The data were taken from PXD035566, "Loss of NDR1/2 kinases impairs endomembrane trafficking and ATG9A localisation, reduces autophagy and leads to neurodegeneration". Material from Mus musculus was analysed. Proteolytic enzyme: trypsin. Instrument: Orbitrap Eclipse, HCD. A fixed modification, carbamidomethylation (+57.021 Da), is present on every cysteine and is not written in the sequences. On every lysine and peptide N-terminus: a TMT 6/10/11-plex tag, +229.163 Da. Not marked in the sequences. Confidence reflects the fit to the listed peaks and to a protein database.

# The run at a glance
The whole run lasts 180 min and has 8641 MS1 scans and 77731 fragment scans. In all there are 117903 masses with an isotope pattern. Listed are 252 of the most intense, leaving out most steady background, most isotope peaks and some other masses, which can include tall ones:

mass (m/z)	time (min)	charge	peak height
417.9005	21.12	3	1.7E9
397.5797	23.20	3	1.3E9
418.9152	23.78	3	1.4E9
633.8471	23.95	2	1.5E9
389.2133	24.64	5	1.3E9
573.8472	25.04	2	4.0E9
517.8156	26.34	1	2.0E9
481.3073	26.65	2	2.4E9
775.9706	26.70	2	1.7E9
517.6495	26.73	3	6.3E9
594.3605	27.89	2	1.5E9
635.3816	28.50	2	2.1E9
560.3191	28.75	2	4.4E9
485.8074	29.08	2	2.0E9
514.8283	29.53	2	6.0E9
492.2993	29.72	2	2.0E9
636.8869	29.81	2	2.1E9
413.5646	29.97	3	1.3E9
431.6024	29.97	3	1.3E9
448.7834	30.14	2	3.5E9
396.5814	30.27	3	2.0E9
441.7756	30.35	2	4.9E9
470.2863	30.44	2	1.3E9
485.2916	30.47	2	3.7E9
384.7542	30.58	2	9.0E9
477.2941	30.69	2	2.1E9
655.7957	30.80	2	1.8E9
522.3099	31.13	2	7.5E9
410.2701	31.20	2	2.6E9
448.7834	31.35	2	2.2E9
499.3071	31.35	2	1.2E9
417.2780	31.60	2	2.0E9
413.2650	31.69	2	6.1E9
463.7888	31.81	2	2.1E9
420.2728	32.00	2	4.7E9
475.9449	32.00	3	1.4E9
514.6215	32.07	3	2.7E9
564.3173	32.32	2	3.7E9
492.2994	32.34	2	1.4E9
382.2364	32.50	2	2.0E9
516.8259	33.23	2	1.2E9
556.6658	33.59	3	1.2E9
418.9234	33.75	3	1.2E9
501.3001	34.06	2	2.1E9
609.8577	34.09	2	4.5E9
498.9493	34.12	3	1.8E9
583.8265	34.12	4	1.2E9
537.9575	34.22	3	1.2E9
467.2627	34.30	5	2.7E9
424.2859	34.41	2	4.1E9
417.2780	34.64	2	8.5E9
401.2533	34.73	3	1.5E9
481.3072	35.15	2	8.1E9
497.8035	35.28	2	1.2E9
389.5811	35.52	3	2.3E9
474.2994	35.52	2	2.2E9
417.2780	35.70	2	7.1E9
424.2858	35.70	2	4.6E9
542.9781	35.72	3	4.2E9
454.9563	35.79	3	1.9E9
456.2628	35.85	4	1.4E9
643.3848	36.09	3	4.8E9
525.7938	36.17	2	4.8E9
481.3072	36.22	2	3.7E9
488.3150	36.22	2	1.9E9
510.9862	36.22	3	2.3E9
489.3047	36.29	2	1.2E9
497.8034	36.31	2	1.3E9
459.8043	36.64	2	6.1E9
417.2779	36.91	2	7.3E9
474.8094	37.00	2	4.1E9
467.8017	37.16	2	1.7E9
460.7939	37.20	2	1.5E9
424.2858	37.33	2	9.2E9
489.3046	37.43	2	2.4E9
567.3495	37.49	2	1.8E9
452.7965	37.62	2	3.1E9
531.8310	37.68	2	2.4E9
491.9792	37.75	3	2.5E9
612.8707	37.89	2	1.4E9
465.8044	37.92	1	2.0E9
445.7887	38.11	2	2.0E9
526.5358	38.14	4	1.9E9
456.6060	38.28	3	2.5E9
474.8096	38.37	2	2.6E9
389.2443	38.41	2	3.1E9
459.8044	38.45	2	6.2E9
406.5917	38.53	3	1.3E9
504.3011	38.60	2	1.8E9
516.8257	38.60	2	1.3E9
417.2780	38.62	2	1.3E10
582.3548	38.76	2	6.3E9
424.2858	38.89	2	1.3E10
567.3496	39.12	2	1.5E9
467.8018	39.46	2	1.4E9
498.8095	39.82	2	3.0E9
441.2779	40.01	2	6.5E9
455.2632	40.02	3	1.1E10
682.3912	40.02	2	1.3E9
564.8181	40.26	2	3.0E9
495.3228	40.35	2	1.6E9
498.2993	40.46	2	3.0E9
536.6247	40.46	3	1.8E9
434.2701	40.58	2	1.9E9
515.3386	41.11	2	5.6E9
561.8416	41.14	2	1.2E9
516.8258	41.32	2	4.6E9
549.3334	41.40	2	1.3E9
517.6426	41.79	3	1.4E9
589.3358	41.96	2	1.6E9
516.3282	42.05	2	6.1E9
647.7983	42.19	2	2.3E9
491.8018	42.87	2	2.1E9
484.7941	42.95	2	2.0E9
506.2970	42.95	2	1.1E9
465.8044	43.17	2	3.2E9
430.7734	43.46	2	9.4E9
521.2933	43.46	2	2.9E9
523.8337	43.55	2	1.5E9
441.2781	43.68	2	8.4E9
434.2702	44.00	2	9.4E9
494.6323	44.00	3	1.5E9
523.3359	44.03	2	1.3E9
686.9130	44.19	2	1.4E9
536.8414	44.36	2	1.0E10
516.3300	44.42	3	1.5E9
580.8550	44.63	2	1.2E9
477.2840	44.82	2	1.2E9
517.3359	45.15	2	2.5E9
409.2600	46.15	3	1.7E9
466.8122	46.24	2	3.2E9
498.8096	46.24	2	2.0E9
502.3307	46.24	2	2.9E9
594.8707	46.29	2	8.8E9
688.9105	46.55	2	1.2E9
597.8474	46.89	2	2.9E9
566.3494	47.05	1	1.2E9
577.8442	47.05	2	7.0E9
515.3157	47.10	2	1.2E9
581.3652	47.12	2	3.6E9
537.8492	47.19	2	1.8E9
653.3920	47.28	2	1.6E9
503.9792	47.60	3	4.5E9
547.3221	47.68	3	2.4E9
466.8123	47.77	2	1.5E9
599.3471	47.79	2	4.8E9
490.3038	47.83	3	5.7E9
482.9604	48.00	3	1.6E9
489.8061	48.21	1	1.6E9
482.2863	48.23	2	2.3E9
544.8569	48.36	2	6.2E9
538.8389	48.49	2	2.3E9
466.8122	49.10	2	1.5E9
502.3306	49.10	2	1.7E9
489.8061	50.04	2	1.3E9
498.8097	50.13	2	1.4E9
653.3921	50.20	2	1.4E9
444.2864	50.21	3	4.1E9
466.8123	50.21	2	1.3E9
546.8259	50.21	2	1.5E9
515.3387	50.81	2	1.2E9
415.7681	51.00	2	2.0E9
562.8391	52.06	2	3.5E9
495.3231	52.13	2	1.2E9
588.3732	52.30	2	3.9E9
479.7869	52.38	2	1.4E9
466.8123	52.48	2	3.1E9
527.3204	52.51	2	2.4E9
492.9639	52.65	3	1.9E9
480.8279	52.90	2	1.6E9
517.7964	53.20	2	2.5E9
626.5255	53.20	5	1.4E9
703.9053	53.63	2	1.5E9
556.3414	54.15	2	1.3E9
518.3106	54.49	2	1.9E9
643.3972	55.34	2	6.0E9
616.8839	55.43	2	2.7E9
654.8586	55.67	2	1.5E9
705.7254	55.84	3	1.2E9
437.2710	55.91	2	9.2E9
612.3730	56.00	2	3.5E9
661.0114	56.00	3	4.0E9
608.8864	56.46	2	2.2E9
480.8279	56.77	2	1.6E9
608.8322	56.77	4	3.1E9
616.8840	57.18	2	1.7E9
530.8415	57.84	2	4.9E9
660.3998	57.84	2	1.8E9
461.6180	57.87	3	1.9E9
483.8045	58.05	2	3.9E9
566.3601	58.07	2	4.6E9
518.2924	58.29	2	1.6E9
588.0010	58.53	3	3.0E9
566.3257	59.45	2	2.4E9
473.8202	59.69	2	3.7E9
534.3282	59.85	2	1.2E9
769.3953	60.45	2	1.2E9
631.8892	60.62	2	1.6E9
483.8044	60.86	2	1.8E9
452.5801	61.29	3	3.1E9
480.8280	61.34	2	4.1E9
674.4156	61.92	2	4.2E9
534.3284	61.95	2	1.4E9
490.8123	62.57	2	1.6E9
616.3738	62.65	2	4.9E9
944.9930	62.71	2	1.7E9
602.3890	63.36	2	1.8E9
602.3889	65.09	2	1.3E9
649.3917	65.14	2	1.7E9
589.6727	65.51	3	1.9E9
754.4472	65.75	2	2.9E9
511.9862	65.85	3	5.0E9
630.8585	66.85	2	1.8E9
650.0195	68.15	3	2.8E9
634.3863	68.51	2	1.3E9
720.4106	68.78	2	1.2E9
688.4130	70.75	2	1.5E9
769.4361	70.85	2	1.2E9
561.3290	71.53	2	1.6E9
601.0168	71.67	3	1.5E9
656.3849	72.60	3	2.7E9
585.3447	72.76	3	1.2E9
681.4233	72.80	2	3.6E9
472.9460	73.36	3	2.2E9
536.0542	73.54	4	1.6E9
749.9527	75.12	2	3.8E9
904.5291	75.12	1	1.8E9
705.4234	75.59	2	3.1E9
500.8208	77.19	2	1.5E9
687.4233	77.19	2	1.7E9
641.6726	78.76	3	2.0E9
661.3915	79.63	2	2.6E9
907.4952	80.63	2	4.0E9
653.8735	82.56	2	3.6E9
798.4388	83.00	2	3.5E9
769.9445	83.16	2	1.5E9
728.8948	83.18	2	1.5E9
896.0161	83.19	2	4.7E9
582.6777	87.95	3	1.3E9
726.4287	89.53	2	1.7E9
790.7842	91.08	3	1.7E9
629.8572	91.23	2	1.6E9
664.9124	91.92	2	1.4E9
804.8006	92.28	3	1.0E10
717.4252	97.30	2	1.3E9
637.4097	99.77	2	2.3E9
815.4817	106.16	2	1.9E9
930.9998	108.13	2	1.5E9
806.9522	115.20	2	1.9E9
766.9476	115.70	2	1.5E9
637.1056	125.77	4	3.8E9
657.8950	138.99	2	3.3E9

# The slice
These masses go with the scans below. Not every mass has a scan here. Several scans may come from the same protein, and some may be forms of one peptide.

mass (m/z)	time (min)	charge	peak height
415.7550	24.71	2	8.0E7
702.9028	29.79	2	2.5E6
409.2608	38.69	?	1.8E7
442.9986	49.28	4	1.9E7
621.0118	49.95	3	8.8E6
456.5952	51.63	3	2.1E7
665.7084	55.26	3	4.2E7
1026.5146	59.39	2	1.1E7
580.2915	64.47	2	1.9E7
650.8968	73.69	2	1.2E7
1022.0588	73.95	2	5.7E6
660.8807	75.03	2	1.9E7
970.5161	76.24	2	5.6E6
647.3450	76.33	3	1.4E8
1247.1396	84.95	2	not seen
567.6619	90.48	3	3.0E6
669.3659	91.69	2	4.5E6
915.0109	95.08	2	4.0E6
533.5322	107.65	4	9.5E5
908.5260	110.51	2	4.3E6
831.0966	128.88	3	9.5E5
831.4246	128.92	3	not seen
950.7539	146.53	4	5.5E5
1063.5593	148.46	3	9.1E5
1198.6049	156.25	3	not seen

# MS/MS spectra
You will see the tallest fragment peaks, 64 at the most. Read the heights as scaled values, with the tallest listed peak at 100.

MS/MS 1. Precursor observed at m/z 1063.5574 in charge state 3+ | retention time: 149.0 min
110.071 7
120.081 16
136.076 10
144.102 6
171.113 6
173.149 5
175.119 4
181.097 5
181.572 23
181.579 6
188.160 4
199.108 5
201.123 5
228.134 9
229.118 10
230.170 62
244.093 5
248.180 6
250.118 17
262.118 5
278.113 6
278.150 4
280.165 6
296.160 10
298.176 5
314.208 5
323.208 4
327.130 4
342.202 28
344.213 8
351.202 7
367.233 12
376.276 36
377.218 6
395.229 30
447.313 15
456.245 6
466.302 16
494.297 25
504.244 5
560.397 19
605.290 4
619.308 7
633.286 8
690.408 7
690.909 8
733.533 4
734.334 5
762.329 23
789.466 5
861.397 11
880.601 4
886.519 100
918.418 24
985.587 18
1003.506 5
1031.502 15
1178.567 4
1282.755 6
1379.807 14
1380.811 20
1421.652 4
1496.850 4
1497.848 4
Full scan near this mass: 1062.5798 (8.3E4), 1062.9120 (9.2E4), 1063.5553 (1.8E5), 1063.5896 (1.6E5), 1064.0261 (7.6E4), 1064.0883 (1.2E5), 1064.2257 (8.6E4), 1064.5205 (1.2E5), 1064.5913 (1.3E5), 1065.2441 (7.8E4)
Call: NCEEVGLFNELASPFENEFKK
Certainty: confident, 99%
Lower-ranked matches: nothing close
Source protein: Cyclic AMP-dependent transcription factor ATF-2 (Atf2, P16951)
Peaks accounted for:
376.276 y1
733.533 y2
880.601 y3
1496.850 y8
344.213 b1
504.244 b2
633.286 b3
762.329 b4
861.397 b5
918.418 b6
1031.502 b7
1178.567 b8
1421.652 b10
605.290 a3
734.334 a4
1003.506 a7
120.081 Imm-F
230.170 intact tag
1497.848 y8 isotope

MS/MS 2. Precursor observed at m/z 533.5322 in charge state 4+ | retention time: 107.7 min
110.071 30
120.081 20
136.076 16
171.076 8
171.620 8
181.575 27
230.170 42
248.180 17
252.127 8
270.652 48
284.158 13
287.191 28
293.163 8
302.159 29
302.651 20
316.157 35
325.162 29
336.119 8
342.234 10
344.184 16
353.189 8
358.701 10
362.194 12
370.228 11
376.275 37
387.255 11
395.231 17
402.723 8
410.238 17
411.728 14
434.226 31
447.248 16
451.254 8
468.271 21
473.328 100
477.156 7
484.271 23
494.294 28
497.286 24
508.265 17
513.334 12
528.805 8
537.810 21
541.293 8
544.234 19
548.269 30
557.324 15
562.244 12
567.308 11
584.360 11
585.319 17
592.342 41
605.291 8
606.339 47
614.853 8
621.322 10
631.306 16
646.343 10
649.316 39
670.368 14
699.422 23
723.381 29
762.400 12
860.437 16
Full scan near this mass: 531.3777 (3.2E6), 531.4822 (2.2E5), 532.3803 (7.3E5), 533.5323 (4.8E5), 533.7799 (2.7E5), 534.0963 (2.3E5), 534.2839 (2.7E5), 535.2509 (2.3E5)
Call: GM[Oxidation]NTLVGYDLVPEPK, carrying an aluminium ion in place of three protons (+23.958 Da) at an undetermined site
Certainty: probable, 90%
Lower-ranked matches: nothing close
Source protein: Cytochrome c oxidase subunit 5A, mitochondrial (Cox5a, P12787)
Peaks accounted for:
376.275 y1
473.328 y2
723.381 y4
362.194 y4++
411.728 y5++
468.271 y6++
287.191 b1
434.226 b2
548.269 b3
649.316 b4
762.400 b5
353.189 y4-H2O++
402.723 y5-H2O++
370.228 b2-CH4SO
484.271 b3-CH4SO
585.319 b4-CH4SO
631.306 b4-H2O
621.322 a4
336.119 GYD internal
136.076 Imm-Y
230.170 intact tag

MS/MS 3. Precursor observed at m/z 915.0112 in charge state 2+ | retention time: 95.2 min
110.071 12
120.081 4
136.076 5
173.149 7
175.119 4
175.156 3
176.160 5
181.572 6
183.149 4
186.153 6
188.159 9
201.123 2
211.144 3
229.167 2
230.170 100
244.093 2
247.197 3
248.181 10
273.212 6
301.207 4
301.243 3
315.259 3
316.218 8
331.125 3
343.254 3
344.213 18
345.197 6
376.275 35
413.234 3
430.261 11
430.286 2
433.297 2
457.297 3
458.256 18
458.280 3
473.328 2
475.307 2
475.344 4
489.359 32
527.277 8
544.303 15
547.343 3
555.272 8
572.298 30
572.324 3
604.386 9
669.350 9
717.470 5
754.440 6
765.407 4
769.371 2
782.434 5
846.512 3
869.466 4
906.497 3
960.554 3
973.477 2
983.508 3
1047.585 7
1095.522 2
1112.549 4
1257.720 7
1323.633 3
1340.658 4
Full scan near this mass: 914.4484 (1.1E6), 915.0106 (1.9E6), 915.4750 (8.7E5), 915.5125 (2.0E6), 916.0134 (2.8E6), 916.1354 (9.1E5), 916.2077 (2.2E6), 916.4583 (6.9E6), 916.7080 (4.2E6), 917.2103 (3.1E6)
Call: NNNPLSNELDLK
Certainty: confident, 99%
Lower-ranked matches: nothing close
Source protein: Teneurin-2 (Tenm2, Q9WTS5)
Peaks accounted for:
376.275 y1
489.359 y2
604.386 y3
717.470 y4
846.512 y5
960.554 y6
1047.585 y7
1257.720 y9
344.213 b1
458.256 b2
572.298 b3
669.350 b4
782.434 b5
869.466 b6
983.508 b7
1112.549 b8
1340.658 b10
572.324 y8-NH3++
555.272 b3-NH3
765.407 b5-NH3
1095.522 b8-NH3
1323.633 b10-NH3
316.218 a1
430.261 a2
544.303 a3
754.440 a5
906.497 prec-NH3++
183.149 PL-CO internal
201.123 LS internal
211.144 PL internal
244.093 NE internal
331.125 SNE internal
230.170 intact tag

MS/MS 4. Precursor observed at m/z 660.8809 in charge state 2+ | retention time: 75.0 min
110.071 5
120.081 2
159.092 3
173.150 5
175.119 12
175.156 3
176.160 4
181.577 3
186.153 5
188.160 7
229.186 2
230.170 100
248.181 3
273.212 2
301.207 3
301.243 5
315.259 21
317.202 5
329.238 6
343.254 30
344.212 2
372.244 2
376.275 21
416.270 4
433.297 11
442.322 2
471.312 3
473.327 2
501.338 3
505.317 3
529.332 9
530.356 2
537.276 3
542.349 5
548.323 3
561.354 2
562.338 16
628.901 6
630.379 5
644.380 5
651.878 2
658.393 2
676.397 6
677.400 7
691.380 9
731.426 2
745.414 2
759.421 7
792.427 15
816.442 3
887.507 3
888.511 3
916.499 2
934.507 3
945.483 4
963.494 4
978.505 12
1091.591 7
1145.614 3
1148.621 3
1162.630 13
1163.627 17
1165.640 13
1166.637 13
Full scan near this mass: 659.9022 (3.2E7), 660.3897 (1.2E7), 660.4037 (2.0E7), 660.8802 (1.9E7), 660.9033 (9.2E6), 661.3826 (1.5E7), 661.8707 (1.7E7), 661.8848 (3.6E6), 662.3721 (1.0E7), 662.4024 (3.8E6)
Call: LWTEGEK
Certainty: confident, 99%
Lower-ranked matches: nothing close
Source protein: Teneurin-2 (Tenm2, Q9WTS5) (or a close relative)
Peaks accounted for:
376.275 y1
505.317 y2
562.338 y3
691.380 y4
792.427 y5
978.505 y6
343.254 b1
529.332 b2
630.379 b3
759.421 b4
816.442 b5
945.483 b6
315.259 a1
501.338 a2
731.426 a4
651.878 prec-H2O++
159.092 Imm-W
230.170 intact tag

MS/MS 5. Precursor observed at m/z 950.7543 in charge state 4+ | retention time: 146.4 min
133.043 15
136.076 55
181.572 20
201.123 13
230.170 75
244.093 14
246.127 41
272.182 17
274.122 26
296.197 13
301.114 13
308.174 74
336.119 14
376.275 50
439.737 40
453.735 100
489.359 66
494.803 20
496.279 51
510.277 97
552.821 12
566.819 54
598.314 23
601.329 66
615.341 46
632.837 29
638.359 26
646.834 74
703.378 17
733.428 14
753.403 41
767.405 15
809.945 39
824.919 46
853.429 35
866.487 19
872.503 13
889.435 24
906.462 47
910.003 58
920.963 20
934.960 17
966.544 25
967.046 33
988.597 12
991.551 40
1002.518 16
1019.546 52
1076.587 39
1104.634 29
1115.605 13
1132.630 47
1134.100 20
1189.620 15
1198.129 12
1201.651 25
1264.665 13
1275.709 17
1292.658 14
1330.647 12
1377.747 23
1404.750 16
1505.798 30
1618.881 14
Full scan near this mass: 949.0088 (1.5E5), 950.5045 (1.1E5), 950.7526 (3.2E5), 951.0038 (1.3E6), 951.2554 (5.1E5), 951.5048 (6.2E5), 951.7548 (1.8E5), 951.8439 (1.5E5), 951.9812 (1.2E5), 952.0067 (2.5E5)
Call: RNDYQLICIQDGYLSLLTETGEVREDLK
Certainty: confident, 99%
Lower-ranked matches: nothing close
Source protein: Eukaryotic translation initiation factor 5A-2 (Eif5a2, Q8BGY2)
Peaks accounted for:
376.275 y1
489.359 y2
733.428 y4
988.597 y6
494.803 y6++
1275.709 y9
638.359 y9++
1404.750 y10
1505.798 y11
753.403 y11++
1618.881 y12
809.945 y12++
866.487 y13++
910.003 y14++
966.544 y15++
1076.587 y17++
1134.100 y18++
1198.129 y19++
615.341 b3
308.174 b3++
906.462 b5
453.735 b5++
1019.546 b6
510.277 b6++
1132.630 b7
566.819 b7++
1292.658 b8
646.834 b8++
703.378 b9++
767.405 b10++
824.919 b11++
853.429 b12++
934.960 b13++
872.503 y5-NH3
598.314 b3-NH3
889.435 b5-NH3
1002.518 b6-NH3
1115.605 b7-NH3
1189.620 b18-H2O++
991.551 a6
1104.634 a7
1264.665 a8
201.123 LS internal
244.093 QD internal
246.127 IC-CO internal
274.122 IC internal
301.114 QDG internal
336.119 DGY internal
133.043 Imm-C(cam)
136.076 Imm-Y
230.170 intact tag
967.046 y15++ isotope

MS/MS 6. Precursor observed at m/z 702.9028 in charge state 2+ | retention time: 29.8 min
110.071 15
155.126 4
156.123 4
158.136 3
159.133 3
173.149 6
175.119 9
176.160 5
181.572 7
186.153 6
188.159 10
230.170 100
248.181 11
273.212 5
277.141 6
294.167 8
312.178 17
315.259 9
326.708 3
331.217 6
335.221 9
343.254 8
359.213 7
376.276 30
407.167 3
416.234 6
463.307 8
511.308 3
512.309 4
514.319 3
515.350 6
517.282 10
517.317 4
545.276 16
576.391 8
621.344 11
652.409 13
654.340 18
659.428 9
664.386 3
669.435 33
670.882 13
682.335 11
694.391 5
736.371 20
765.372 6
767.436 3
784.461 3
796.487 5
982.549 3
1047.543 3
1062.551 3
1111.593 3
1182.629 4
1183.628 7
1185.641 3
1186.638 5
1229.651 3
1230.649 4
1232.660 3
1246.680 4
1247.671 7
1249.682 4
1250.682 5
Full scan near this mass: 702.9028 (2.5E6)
Call: IYDDHRK
Certainty: confident, 98%
Lower-ranked matches: nothing close
Source protein: Teneurin-2 (Tenm2, Q9WTS5) (or a close relative)
Peaks accounted for:
376.276 y1
669.435 y3
784.461 y4
1062.551 y6
343.254 b1
621.344 b3
736.371 b4
515.350 y2-NH3
652.409 y3-NH3
767.436 y4-NH3
315.259 a1
694.391 prec-NH3++
110.071 Imm-H
230.170 intact tag

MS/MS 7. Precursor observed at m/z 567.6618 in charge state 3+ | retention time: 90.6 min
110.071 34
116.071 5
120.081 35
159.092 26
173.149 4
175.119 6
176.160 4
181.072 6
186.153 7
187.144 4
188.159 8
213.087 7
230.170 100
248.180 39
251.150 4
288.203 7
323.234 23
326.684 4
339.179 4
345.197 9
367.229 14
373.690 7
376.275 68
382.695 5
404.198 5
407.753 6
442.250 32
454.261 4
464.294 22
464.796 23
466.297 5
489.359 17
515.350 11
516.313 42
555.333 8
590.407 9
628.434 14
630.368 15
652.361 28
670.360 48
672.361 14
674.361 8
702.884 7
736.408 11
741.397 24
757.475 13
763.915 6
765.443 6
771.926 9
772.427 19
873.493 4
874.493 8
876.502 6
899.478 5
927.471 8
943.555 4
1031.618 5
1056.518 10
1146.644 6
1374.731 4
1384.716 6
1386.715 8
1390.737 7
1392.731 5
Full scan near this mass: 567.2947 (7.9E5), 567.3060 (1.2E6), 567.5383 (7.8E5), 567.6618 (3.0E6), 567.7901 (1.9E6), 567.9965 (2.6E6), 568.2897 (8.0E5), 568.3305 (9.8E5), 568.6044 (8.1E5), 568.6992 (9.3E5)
Call: PDIDAWELRK
Certainty: confident, 99%
Lower-ranked matches: nothing close
Source protein: Cytochrome c oxidase subunit 5A, mitochondrial (Cox5a, P12787)
Peaks accounted for:
376.275 y1
323.234 y3++
1031.618 y6
516.313 y6++
1146.644 y7
630.368 y8++
442.250 b2
555.333 b3
670.360 b4
741.397 b5
927.471 b6
1056.518 b7
515.350 y2-NH3
628.434 y3-NH3
757.475 y4-NH3
943.555 y5-NH3
899.478 a6
159.092 Imm-W
230.170 intact tag

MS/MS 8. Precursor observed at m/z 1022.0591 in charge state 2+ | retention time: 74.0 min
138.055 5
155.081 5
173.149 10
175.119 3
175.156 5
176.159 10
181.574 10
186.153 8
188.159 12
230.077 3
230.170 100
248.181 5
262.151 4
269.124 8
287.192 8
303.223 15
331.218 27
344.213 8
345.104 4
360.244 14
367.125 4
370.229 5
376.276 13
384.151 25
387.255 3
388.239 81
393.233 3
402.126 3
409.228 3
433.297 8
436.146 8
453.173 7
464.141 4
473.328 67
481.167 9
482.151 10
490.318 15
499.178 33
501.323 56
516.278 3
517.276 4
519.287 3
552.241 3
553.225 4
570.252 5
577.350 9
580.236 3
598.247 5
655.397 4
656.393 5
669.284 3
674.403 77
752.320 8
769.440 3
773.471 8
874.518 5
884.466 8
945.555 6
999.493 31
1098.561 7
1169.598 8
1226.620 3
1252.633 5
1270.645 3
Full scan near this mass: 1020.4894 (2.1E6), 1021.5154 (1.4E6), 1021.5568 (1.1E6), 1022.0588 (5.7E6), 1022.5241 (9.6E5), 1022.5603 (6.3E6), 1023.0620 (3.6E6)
Call: TGLPGNDDVATVPSGGK
Certainty: confident, 99%
Lower-ranked matches: nothing close
Source protein: Teneurin-2 (Tenm2, Q9WTS5)
Peaks accounted for:
376.276 y1
433.297 y2
490.318 y3
577.350 y4
674.403 y5
773.471 y6
874.518 y7
945.555 y8
331.218 b1
388.239 b2
501.323 b3
655.397 b5
769.440 b6
884.466 b7
999.493 b8
1098.561 b9
1169.598 b10
1270.645 b11
656.393 y5-H2O
370.229 b2-H2O
1252.633 b11-H2O
303.223 a1
360.244 a2
473.328 a3
155.081 PG internal
230.077 ND internal
269.124 PGN internal
345.104 NDD internal
384.151 PGND internal
402.126 GNDD internal
499.178 PGNDD internal
598.247 PGNDDV internal
230.170 intact tag

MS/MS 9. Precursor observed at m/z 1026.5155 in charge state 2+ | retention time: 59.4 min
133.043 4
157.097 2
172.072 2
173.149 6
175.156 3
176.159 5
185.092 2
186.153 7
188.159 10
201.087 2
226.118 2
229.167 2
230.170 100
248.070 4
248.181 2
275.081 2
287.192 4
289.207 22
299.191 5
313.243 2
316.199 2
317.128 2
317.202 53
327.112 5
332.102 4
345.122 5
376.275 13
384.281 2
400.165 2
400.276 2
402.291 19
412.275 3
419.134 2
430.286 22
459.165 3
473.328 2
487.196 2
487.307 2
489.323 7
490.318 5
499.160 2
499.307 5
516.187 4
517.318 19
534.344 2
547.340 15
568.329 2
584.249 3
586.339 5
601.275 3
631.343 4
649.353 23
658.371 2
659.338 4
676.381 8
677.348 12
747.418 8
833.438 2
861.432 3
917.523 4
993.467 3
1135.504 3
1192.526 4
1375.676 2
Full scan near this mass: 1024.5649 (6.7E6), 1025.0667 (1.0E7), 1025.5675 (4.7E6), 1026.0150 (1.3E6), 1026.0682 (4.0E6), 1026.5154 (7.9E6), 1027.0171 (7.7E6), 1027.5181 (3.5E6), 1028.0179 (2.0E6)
Call: SISCPSCNGLAEGNK
Certainty: confident, 99%
Lower-ranked matches: nothing close
Source protein: Teneurin-2 (Tenm2, Q9WTS5)
Peaks accounted for:
376.275 y1
490.318 y2
547.340 y3
676.381 y4
747.418 y5
917.523 y7
1375.676 y11
317.202 b1
430.286 b2
517.318 b3
677.348 b4
861.432 b6
1135.504 b8
1192.526 b9
658.371 y4-H2O
412.275 b2-H2O
499.307 b3-H2O
659.338 b4-H2O
289.207 a1
402.291 a2
489.323 a3
649.353 a4
833.438 a6
157.097 PS-CO internal
172.072 NG internal
185.092 PS internal
201.087 AE internal
248.070 SC internal
275.081 CN internal
327.112 SCP-H2O internal
332.102 CNG internal
345.122 SCP internal
419.134 SCNG internal
459.165 PSCN internal
516.187 PSCNG internal
133.043 Imm-C(cam)
230.170 intact tag

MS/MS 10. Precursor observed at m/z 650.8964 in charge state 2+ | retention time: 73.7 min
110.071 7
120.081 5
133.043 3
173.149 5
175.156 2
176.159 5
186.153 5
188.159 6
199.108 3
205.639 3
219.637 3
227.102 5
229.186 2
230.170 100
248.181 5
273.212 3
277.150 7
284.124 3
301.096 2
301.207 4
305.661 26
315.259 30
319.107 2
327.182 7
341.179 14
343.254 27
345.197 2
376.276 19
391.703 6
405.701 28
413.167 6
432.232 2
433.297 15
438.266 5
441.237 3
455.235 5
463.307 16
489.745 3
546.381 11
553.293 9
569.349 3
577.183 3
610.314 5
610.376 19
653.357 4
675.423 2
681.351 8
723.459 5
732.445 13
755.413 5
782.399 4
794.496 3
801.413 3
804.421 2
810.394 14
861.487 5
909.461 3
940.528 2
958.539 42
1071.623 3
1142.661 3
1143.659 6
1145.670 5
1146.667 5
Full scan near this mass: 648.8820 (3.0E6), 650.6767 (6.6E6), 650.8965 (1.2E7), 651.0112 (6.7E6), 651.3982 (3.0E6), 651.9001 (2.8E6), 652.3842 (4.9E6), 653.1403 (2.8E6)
Call: LPEGELGK
Certainty: confident, 99%
Lower-ranked matches: nothing close
Source protein: Eukaryotic translation initiation factor 5A-2 (Eif5a2, Q8BGY2)
Peaks accounted for:
376.276 y1
433.297 y2
546.381 y3
675.423 y4
732.445 y5
861.487 y6
958.539 y7
343.254 b1
569.349 b3
755.413 b5
940.528 y7-H2O
315.259 a1
284.124 PEG internal
413.167 PEGE internal
230.170 intact tag
Likely interfering peptide: AHDGAEVCSAIFSK/3 at m/z 650.68, with b2 438.266, y2 463.307, b3 553.293, b4 610.314, y3 610.376, b5 681.351, y4 723.459, y5 794.496, b6 810.394, b7 909.461

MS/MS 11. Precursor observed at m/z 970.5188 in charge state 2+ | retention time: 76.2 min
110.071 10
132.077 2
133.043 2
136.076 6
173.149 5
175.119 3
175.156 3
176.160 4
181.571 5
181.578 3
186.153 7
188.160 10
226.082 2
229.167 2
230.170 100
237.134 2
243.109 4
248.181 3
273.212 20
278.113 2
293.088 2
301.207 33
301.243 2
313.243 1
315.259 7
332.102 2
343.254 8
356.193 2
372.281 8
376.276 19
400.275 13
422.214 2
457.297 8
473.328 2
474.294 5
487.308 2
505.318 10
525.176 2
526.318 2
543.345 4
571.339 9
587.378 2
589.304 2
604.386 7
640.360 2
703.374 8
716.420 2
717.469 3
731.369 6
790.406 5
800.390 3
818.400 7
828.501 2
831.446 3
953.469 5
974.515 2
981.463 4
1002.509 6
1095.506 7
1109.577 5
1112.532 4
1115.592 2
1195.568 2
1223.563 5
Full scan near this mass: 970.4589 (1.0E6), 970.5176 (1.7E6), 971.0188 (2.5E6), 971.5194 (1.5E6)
Call: AVGNCSYNQLVEK
Certainty: confident, 99%
Lower-ranked matches: nothing close
Source protein: Ubiquitin carboxyl-terminal hydrolase MINDY-2 (Mindy2, Q6PDI6)
Peaks accounted for:
376.276 y1
505.318 y2
604.386 y3
717.469 y4
301.207 b1
400.275 b2
457.297 b3
571.339 b4
731.369 b5
818.400 b6
981.463 b7
1095.506 b8
1223.563 b9
487.308 y2-H2O
828.501 y5-NH3
800.390 b6-H2O
273.212 a1
372.281 a2
543.345 a4
703.374 a5
790.406 a6
953.469 a7
1195.568 a9
243.109 NQ internal
278.113 YN internal
332.102 GNC internal
356.193 NQL internal
525.176 NCSY internal
133.043 Imm-C(cam)
136.076 Imm-Y
230.170 intact tag

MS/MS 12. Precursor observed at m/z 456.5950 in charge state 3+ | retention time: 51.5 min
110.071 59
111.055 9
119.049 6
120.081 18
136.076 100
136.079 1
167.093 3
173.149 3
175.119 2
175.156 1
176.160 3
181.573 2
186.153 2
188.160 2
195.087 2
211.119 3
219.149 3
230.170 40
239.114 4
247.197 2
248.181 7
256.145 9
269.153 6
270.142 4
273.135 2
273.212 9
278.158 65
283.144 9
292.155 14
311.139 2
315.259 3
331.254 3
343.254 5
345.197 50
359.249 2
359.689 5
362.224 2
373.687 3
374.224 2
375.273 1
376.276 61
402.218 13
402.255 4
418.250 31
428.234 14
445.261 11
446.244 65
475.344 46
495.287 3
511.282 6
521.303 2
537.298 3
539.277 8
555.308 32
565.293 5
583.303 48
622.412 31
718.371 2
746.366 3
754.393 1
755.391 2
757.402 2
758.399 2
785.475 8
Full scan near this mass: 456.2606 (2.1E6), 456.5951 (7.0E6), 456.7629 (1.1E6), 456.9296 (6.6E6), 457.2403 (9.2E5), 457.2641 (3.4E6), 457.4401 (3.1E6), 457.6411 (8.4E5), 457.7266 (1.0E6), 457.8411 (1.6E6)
Call: DTHYFVK
Certainty: confident, 99%
Lower-ranked matches: nothing close
Source protein: Teneurin-2 (Tenm2, Q9WTS5) (or a close relative)
Peaks accounted for:
376.276 y1
475.344 y2
622.412 y3
785.475 y4
345.197 b1
446.244 b2
583.303 b3
292.155 b3++
746.366 b4
373.687 b4++
359.249 y1-NH3
428.234 b2-H2O
565.293 b3-H2O
418.250 a2
555.308 a3
718.371 a4
211.119 TH-CO internal
239.114 TH internal
283.144 YF-CO internal
311.139 YF internal
110.071 Imm-H
120.081 Imm-F
136.076 Imm-Y
230.170 intact tag

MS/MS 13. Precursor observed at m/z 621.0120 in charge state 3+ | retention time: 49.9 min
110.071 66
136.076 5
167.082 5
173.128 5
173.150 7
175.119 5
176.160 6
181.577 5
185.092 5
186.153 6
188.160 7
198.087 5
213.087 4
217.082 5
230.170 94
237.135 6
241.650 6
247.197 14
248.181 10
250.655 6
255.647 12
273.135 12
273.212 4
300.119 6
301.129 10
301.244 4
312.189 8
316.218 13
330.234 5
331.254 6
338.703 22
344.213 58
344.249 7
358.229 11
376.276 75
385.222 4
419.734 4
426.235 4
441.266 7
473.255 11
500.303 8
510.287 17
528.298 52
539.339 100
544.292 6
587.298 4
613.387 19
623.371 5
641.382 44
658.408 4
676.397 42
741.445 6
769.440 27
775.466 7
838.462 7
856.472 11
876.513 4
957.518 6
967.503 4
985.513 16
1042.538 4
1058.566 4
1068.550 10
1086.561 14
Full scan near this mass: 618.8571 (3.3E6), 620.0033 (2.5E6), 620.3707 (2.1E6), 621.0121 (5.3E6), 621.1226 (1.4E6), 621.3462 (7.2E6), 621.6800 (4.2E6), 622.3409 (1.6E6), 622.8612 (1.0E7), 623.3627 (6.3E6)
Call: NPSLQSETVHYK
Certainty: confident, 99%
Lower-ranked matches: nothing close
Source protein: E3 ubiquitin-protein ligase MGRN1 (Mgrn1, Q9D074)
Peaks accounted for:
376.276 y1
539.339 y2
676.397 y3
338.703 y3++
775.466 y4
876.513 y5
344.213 b1
441.266 b2
528.298 b3
641.382 b4
769.440 b5
856.472 b6
985.513 b7
1086.561 b8
510.287 b3-H2O
623.371 b4-H2O
838.462 b6-H2O
967.503 b7-H2O
1068.550 b8-H2O
316.218 a1
500.303 a3
613.387 a4
741.445 a5
957.518 a7
1058.566 a8
167.082 PS-H2O internal
185.092 PS internal
217.082 SE internal
237.135 VH internal
273.135 HY-CO internal
301.129 HY internal
426.235 PSLQ internal
110.071 Imm-H
136.076 Imm-Y
230.170 intact tag

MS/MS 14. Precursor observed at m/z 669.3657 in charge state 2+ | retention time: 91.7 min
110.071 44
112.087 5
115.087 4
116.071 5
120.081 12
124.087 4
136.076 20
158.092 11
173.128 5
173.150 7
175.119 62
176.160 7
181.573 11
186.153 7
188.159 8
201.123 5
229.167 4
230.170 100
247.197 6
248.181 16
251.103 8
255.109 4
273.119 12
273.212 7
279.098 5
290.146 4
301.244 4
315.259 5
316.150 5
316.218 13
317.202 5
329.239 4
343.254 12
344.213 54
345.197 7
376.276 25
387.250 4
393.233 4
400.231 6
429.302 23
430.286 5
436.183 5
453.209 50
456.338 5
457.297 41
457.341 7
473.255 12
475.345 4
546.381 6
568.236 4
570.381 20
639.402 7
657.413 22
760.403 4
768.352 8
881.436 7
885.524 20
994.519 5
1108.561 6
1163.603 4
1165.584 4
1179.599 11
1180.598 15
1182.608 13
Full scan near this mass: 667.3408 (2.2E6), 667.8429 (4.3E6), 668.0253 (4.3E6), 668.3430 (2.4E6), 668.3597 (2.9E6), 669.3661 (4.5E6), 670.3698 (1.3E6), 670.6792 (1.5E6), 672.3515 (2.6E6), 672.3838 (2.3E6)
Call: NLLSIDYDR
Certainty: confident, 99%
Lower-ranked matches: nothing close
Source protein: Teneurin-2 (Tenm2, Q9WTS5)
Peaks accounted for:
175.119 y1
290.146 y2
453.209 y3
568.236 y4
768.352 y6
881.436 y7
994.519 y8
344.213 b1
457.297 b2
570.381 b3
657.413 b4
885.524 b6
158.092 y1-NH3
273.119 y2-NH3
436.183 y3-NH3
639.402 b4-H2O
316.218 a1
429.302 a2
173.128 LS-CO internal
201.123 LS internal
251.103 DY-CO internal
279.098 DY internal
316.150 SID internal
112.087 Imm-R-NH3
136.076 Imm-Y
230.170 intact tag

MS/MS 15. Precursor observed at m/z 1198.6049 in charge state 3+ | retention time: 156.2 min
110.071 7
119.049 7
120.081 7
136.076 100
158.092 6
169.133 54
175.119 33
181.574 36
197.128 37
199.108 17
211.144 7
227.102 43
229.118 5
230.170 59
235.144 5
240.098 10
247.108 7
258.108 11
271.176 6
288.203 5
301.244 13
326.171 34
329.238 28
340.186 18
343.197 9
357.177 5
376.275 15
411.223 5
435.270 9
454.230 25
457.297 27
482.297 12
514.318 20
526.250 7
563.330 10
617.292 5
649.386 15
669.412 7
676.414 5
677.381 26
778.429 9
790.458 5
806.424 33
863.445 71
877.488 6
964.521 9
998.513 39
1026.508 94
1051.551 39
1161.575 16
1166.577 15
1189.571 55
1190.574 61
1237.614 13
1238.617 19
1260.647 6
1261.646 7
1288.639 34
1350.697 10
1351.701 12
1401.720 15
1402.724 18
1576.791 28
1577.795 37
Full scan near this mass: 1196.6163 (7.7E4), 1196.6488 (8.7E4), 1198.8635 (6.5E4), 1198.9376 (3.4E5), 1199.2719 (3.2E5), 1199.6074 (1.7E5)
Call: VQGYEGYYVLPVEQYPELADSSSNIQFLR
Certainty: confident, 99%
Lower-ranked matches: nothing close
Source protein: Teneurin-2 (Tenm2, Q9WTS5)
Peaks accounted for:
175.119 y1
288.203 y2
435.270 y3
563.330 y4
676.414 y5
790.458 y6
877.488 y7
964.521 y8
1051.551 y9
1166.577 y10
1237.614 y11
1350.697 y12
1576.791 y14
329.238 b1
457.297 b2
514.318 b3
677.381 b4
806.424 b5
863.445 b6
1026.508 b7
1189.571 b8
1288.639 b9
1401.720 b10
158.092 y1-NH3
271.176 y2-NH3
301.244 a1
649.386 a4
778.429 a5
998.513 a7
1161.575 a8
1260.647 a9
169.133 PV-CO internal
197.128 PV internal
199.108 PE-CO internal
211.144 LP internal
227.102 PE internal
229.118 VE internal
240.098 EQ-H2O internal
258.108 EQ internal
326.171 PVE internal
340.186 PEL internal
357.177 VEQ internal
411.223 PELA internal
454.230 PVEQ internal
526.250 PELAD internal
617.292 PVEQY internal
120.081 Imm-F
136.076 Imm-Y
230.170 intact tag
1190.574 b8 isotope
1238.617 y11 isotope
1261.646 a9 isotope
1351.701 y12 isotope
1402.724 b10 isotope
1577.795 y14 isotope

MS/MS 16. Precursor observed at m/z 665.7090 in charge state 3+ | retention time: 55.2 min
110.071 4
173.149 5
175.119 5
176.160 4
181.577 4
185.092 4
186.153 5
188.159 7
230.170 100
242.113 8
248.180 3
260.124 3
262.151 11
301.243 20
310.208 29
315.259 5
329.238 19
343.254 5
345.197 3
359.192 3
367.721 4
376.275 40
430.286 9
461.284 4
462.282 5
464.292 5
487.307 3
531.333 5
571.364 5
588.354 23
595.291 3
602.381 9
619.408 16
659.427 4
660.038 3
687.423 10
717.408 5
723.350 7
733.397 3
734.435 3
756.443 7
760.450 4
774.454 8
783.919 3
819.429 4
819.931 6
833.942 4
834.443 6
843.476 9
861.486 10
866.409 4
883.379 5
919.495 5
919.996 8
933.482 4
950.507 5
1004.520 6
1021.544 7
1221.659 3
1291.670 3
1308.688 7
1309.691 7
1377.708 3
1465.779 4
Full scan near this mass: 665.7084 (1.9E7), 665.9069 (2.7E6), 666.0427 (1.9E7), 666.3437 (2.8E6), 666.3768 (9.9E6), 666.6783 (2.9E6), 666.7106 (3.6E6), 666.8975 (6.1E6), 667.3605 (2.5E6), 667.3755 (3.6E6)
Call: VTTGVSSIASEDSRK
Certainty: confident, 99%
Lower-ranked matches: nothing close
Source protein: Teneurin-2 (Tenm2, Q9WTS5)
Peaks accounted for:
376.275 y1
619.408 y3
310.208 y3++
734.435 y4
367.721 y4++
950.507 y6
1021.544 y7
1221.659 y9
1308.688 y10
833.942 y14++
329.238 b1
430.286 b2
531.333 b3
588.354 b4
687.423 b5
774.454 b6
861.486 b7
602.381 y3-NH3
717.408 y4-NH3
933.482 y6-NH3
1004.520 y7-NH3
1291.670 y10-NH3
756.443 b6-H2O
843.476 b7-H2O
301.243 a1
659.427 a5
660.038 prec-NH3+++
242.113 TTG-H2O internal
260.124 TTG internal
359.192 TTGV internal
230.170 intact tag
834.443 y14++ isotope
1309.691 y10 isotope

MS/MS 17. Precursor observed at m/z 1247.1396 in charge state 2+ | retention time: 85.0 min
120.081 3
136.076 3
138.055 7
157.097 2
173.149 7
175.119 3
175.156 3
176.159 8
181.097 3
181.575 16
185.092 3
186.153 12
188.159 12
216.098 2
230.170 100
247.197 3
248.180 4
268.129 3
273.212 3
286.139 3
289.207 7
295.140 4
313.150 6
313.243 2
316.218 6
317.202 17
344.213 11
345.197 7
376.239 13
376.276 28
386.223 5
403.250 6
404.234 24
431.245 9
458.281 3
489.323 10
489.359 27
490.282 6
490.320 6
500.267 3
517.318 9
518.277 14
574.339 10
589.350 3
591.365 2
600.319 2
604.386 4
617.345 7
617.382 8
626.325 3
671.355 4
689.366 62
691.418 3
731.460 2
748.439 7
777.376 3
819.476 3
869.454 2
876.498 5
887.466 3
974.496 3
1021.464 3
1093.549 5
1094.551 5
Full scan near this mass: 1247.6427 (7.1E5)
Call: SSLGDPTSPSQLGCGAGSDLK isolated at M+1
Certainty: confident, 99%
Lower-ranked matches: nothing close
Source protein: Ubiquitin carboxyl-terminal hydrolase MINDY-2 (Mindy2, Q6PDI6)
Peaks accounted for:
376.276 y1
489.359 y2
604.386 y3
691.418 y4
748.439 y5
819.476 y6
876.498 y7
1093.549 y9
317.202 b1
404.234 b2
517.318 b3
574.339 b4
689.366 b5
887.466 b7
974.496 b8
386.223 b2-H2O
671.355 b5-H2O
869.454 b7-H2O
289.207 a1
376.239 a2
489.323 a3
157.097 SP-CO internal
185.092 SP internal
216.098 SQ internal
286.139 LGD internal
295.140 PSQ-H2O internal
313.150 PSQ internal
230.170 intact tag
1094.551 y9 isotope

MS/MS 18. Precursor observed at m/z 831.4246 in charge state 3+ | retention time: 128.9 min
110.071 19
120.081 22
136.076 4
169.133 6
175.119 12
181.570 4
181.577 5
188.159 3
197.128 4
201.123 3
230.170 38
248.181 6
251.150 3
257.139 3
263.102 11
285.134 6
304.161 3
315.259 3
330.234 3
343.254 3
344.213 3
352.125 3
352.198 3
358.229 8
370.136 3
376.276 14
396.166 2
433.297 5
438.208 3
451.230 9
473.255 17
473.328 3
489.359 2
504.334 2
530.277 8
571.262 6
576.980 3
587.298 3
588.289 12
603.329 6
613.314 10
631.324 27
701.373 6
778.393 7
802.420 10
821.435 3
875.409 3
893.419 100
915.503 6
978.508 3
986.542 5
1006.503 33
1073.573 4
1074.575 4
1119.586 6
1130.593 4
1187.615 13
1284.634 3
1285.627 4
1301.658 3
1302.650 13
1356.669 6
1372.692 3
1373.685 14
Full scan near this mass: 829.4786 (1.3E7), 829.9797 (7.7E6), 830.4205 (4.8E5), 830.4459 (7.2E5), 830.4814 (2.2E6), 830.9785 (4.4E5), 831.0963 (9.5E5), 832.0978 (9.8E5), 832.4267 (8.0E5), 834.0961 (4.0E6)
Call: QDGTFDLIAN[Deamidated]GGSALTLHFER
Certainty: probable, 90%
Lower-ranked matches: nothing close
Source protein: Teneurin-2 (Tenm2, Q9WTS5)
Peaks accounted for:
175.119 y1
304.161 y2
451.230 y3
588.289 y4
701.373 y5
802.420 y6
915.503 y7
986.542 y8
1073.573 y9
1130.593 y10
1187.615 y11
1302.650 y12
1373.685 y13
358.229 b1
473.255 b2
530.277 b3
631.324 b4
778.393 b5
893.419 b6
1006.503 b7
1119.586 b8
571.262 y4-NH3
1284.634 y12-H2O
1285.627 y12-NH3
613.314 b4-H2O
875.409 b6-H2O
330.234 a1
603.329 a4
978.508 a7
251.150 LH internal
257.139 HF-CO internal
263.102 FD internal
285.134 HF internal
352.198 TLH internal
110.071 Imm-H
120.081 Imm-F
230.170 intact tag
1074.575 y9 isotope

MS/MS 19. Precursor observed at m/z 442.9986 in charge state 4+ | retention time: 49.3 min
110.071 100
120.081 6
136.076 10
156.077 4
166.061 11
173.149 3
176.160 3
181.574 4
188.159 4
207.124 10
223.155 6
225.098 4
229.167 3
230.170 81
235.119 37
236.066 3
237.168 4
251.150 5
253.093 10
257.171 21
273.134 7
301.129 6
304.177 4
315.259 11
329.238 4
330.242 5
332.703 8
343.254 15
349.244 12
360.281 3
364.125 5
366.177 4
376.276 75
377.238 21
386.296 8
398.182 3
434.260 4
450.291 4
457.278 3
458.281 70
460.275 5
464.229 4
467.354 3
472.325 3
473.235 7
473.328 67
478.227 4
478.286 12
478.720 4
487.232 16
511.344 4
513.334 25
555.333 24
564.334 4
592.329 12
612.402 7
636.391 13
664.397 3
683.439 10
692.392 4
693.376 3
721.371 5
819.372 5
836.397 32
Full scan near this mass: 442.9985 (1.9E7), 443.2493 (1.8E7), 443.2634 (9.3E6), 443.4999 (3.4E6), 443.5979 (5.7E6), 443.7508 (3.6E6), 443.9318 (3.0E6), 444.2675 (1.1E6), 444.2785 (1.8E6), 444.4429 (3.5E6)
Call: FTNEDHLAVHK
Certainty: confident, 99%
Lower-ranked matches: nothing close
Source protein: Cyclic AMP-dependent transcription factor ATF-2 (Atf2, P16951) (or a close relative)
Peaks accounted for:
376.276 y1
513.334 y2
257.171 y2++
612.402 y3
683.439 y4
377.238 b1
478.286 b2
592.329 b3
721.371 b4
836.397 b5
487.232 b6++
460.275 b2-H2O
819.372 b5-NH3
478.227 b6-H2O++
478.720 b6-NH3++
349.244 a1
450.291 a2
564.334 a3
693.376 a4
223.155 HL-CO internal
225.098 DH-CO internal
251.150 HL internal
253.093 DH internal
366.177 DHL internal
110.071 Imm-H
120.081 Imm-F
230.170 intact tag

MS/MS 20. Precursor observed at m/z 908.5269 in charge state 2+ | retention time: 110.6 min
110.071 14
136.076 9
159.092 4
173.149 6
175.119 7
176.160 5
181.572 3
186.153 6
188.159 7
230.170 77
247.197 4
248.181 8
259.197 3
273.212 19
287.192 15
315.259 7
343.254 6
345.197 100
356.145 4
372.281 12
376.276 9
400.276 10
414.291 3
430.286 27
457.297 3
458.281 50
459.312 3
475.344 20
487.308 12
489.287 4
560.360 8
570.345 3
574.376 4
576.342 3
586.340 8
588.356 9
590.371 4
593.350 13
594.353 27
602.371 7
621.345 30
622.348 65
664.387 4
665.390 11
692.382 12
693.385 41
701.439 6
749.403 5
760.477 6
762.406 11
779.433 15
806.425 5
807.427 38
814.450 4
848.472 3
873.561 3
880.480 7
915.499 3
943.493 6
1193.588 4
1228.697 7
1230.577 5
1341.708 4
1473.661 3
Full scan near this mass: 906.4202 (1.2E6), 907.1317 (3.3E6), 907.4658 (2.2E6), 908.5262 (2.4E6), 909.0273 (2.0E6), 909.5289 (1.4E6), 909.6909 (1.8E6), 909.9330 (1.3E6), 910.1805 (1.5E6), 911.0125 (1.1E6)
Call: GISTPEELGLDKV
Certainty: confident, 99%
Lower-ranked matches: nothing close
Source protein: Cytochrome c oxidase subunit 5A, mitochondrial (Cox5a, P12787)
Peaks accounted for:
475.344 y2
590.371 y3
760.477 y5
873.561 y6
1228.697 y9
287.192 b1
400.276 b2
487.308 b3
588.356 b4
814.450 b6
943.493 b7
1341.708 b11
570.345 b4-H2O
259.197 a1
372.281 a2
459.312 a3
560.360 a4
915.499 a7
230.170 intact tag

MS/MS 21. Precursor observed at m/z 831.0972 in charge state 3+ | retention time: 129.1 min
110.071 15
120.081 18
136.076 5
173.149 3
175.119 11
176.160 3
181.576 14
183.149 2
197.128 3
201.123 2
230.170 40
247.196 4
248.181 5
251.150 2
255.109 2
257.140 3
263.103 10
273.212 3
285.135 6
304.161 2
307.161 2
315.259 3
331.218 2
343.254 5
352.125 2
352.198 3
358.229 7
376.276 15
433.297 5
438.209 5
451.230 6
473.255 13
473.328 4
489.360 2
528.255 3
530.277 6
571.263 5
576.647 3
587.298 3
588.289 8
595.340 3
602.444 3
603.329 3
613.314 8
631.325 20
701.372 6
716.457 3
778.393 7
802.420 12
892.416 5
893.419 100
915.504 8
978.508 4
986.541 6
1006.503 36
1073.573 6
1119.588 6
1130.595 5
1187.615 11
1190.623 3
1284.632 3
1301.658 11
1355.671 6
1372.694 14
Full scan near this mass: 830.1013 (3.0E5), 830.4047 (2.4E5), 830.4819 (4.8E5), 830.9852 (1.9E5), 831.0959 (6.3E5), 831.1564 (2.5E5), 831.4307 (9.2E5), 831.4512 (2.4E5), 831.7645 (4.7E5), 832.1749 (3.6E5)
Compared with scan 18, the neutral mass is about 0.98 Da lighter. The peaks in common include that scan's y4, y5, y6, y7, y8, y9, y10 and y11. Moved by the same mass: scan 18's y12 to 1301.658, y13 to 1372.694.
Call: QDGTFDLIANGGSALTLHFER
Certainty: confident, 99%
Lower-ranked matches: nothing close
Source protein: Teneurin-2 (Tenm2, Q9WTS5)
Peaks accounted for:
175.119 y1
304.161 y2
451.230 y3
588.289 y4
701.372 y5
802.420 y6
915.504 y7
986.541 y8
1073.573 y9
1130.595 y10
1187.615 y11
1301.658 y12
1372.694 y13
358.229 b1
473.255 b2
530.277 b3
631.325 b4
778.393 b5
893.419 b6
1006.503 b7
1119.588 b8
1190.623 b9
571.263 y4-NH3
1284.632 y12-NH3
1355.671 y13-NH3
613.314 b4-H2O
603.329 a4
978.508 a7
251.150 LH internal
257.140 HF-CO internal
263.103 FD internal
285.135 HF internal
352.198 TLH internal
110.071 Imm-H
120.081 Imm-F
230.170 intact tag

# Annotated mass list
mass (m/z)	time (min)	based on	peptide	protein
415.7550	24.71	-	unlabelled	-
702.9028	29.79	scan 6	IYDDHRK	Tenm2 (or a close relative)
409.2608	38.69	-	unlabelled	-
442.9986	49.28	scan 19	FTNEDHLAVHK	Atf2 (or a close relative)
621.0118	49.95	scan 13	NPSLQSETVHYK	Mgrn1
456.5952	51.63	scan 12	DTHYFVK	Tenm2 (or a close relative)
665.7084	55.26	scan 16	VTTGVSSIASEDSRK	Tenm2
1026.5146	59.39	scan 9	SISCPSCNGLAEGNK	Tenm2
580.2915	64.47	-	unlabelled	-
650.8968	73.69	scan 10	LPEGELGK	Eif5a2
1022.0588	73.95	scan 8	TGLPGNDDVATVPSGGK	Tenm2
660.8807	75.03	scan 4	LWTEGEK	Tenm2 (or a close relative)
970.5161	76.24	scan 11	AVGNCSYNQLVEK	Mindy2
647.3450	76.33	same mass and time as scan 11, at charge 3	AVGNCSYNQLVEK	Mindy2
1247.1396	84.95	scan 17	SSLGDPTSPSQLGCGAGSDLK isolated at M+1	Mindy2
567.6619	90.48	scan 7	PDIDAWELRK	Cox5a
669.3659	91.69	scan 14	NLLSIDYDR	Tenm2
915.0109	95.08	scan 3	NNNPLSNELDLK	Tenm2
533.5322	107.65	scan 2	GM[Oxidation]NTLVGYDLVPEPK plus an aluminium ion in place of three protons (+23.958 Da), site not determined	Cox5a
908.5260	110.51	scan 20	GISTPEELGLDKV	Cox5a
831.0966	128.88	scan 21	QDGTFDLIANGGSALTLHFER	Tenm2
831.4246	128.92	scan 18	QDGTFDLIAN[Deamidated]GGSALTLHFER	Tenm2
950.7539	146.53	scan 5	RNDYQLICIQDGYLSLLTETGEVREDLK	Eif5a2
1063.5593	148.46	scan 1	NCEEVGLFNELASPFENEFKK	Atf2
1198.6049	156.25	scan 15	VQGYEGYYVLPVEQYPELADSSSNIQFLR	Tenm2

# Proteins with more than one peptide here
- Scans 1 and 19: 2 peptides of Cyclic AMP-dependent transcription factor ATF-2 (Atf2, P16951). These scans cover residues 18-28 and 60-80 of its 487 residues. 1 of the peptides could also come from a close relative.
- Scans 2, 7 and 20: 3 peptides of Cytochrome c oxidase subunit 5A, mitochondrial (Cox5a, P12787). These scans cover residues 59-83 and 134-146 of its 146 residues.
- Scans 3, 4, 6, 8, 9, 12, 14, 15, 16, 18 and 21: 10 peptides of Teneurin-2 (Tenm2, Q9WTS5). These scans cover residues 420-436, 954-974, 1212-1226, 1835-1843, 1850-1856, 2452-2463, 2571-2585, 2607-2613, 2714-2720 and 2729-2757 of its 2764 residues. 3 of the peptides could also come from a close relative.
- Scans 5 and 10: 2 peptides of Eukaryotic translation initiation factor 5A-2 (Eif5a2, Q8BGY2). These scans cover residues 86-121 of its 153 residues.
- Scans 11 and 17: 2 peptides of Ubiquitin carboxyl-terminal hydrolase MINDY-2 (Mindy2, Q6PDI6). These scans cover residues 56-76 and 359-371 of its 601 residues.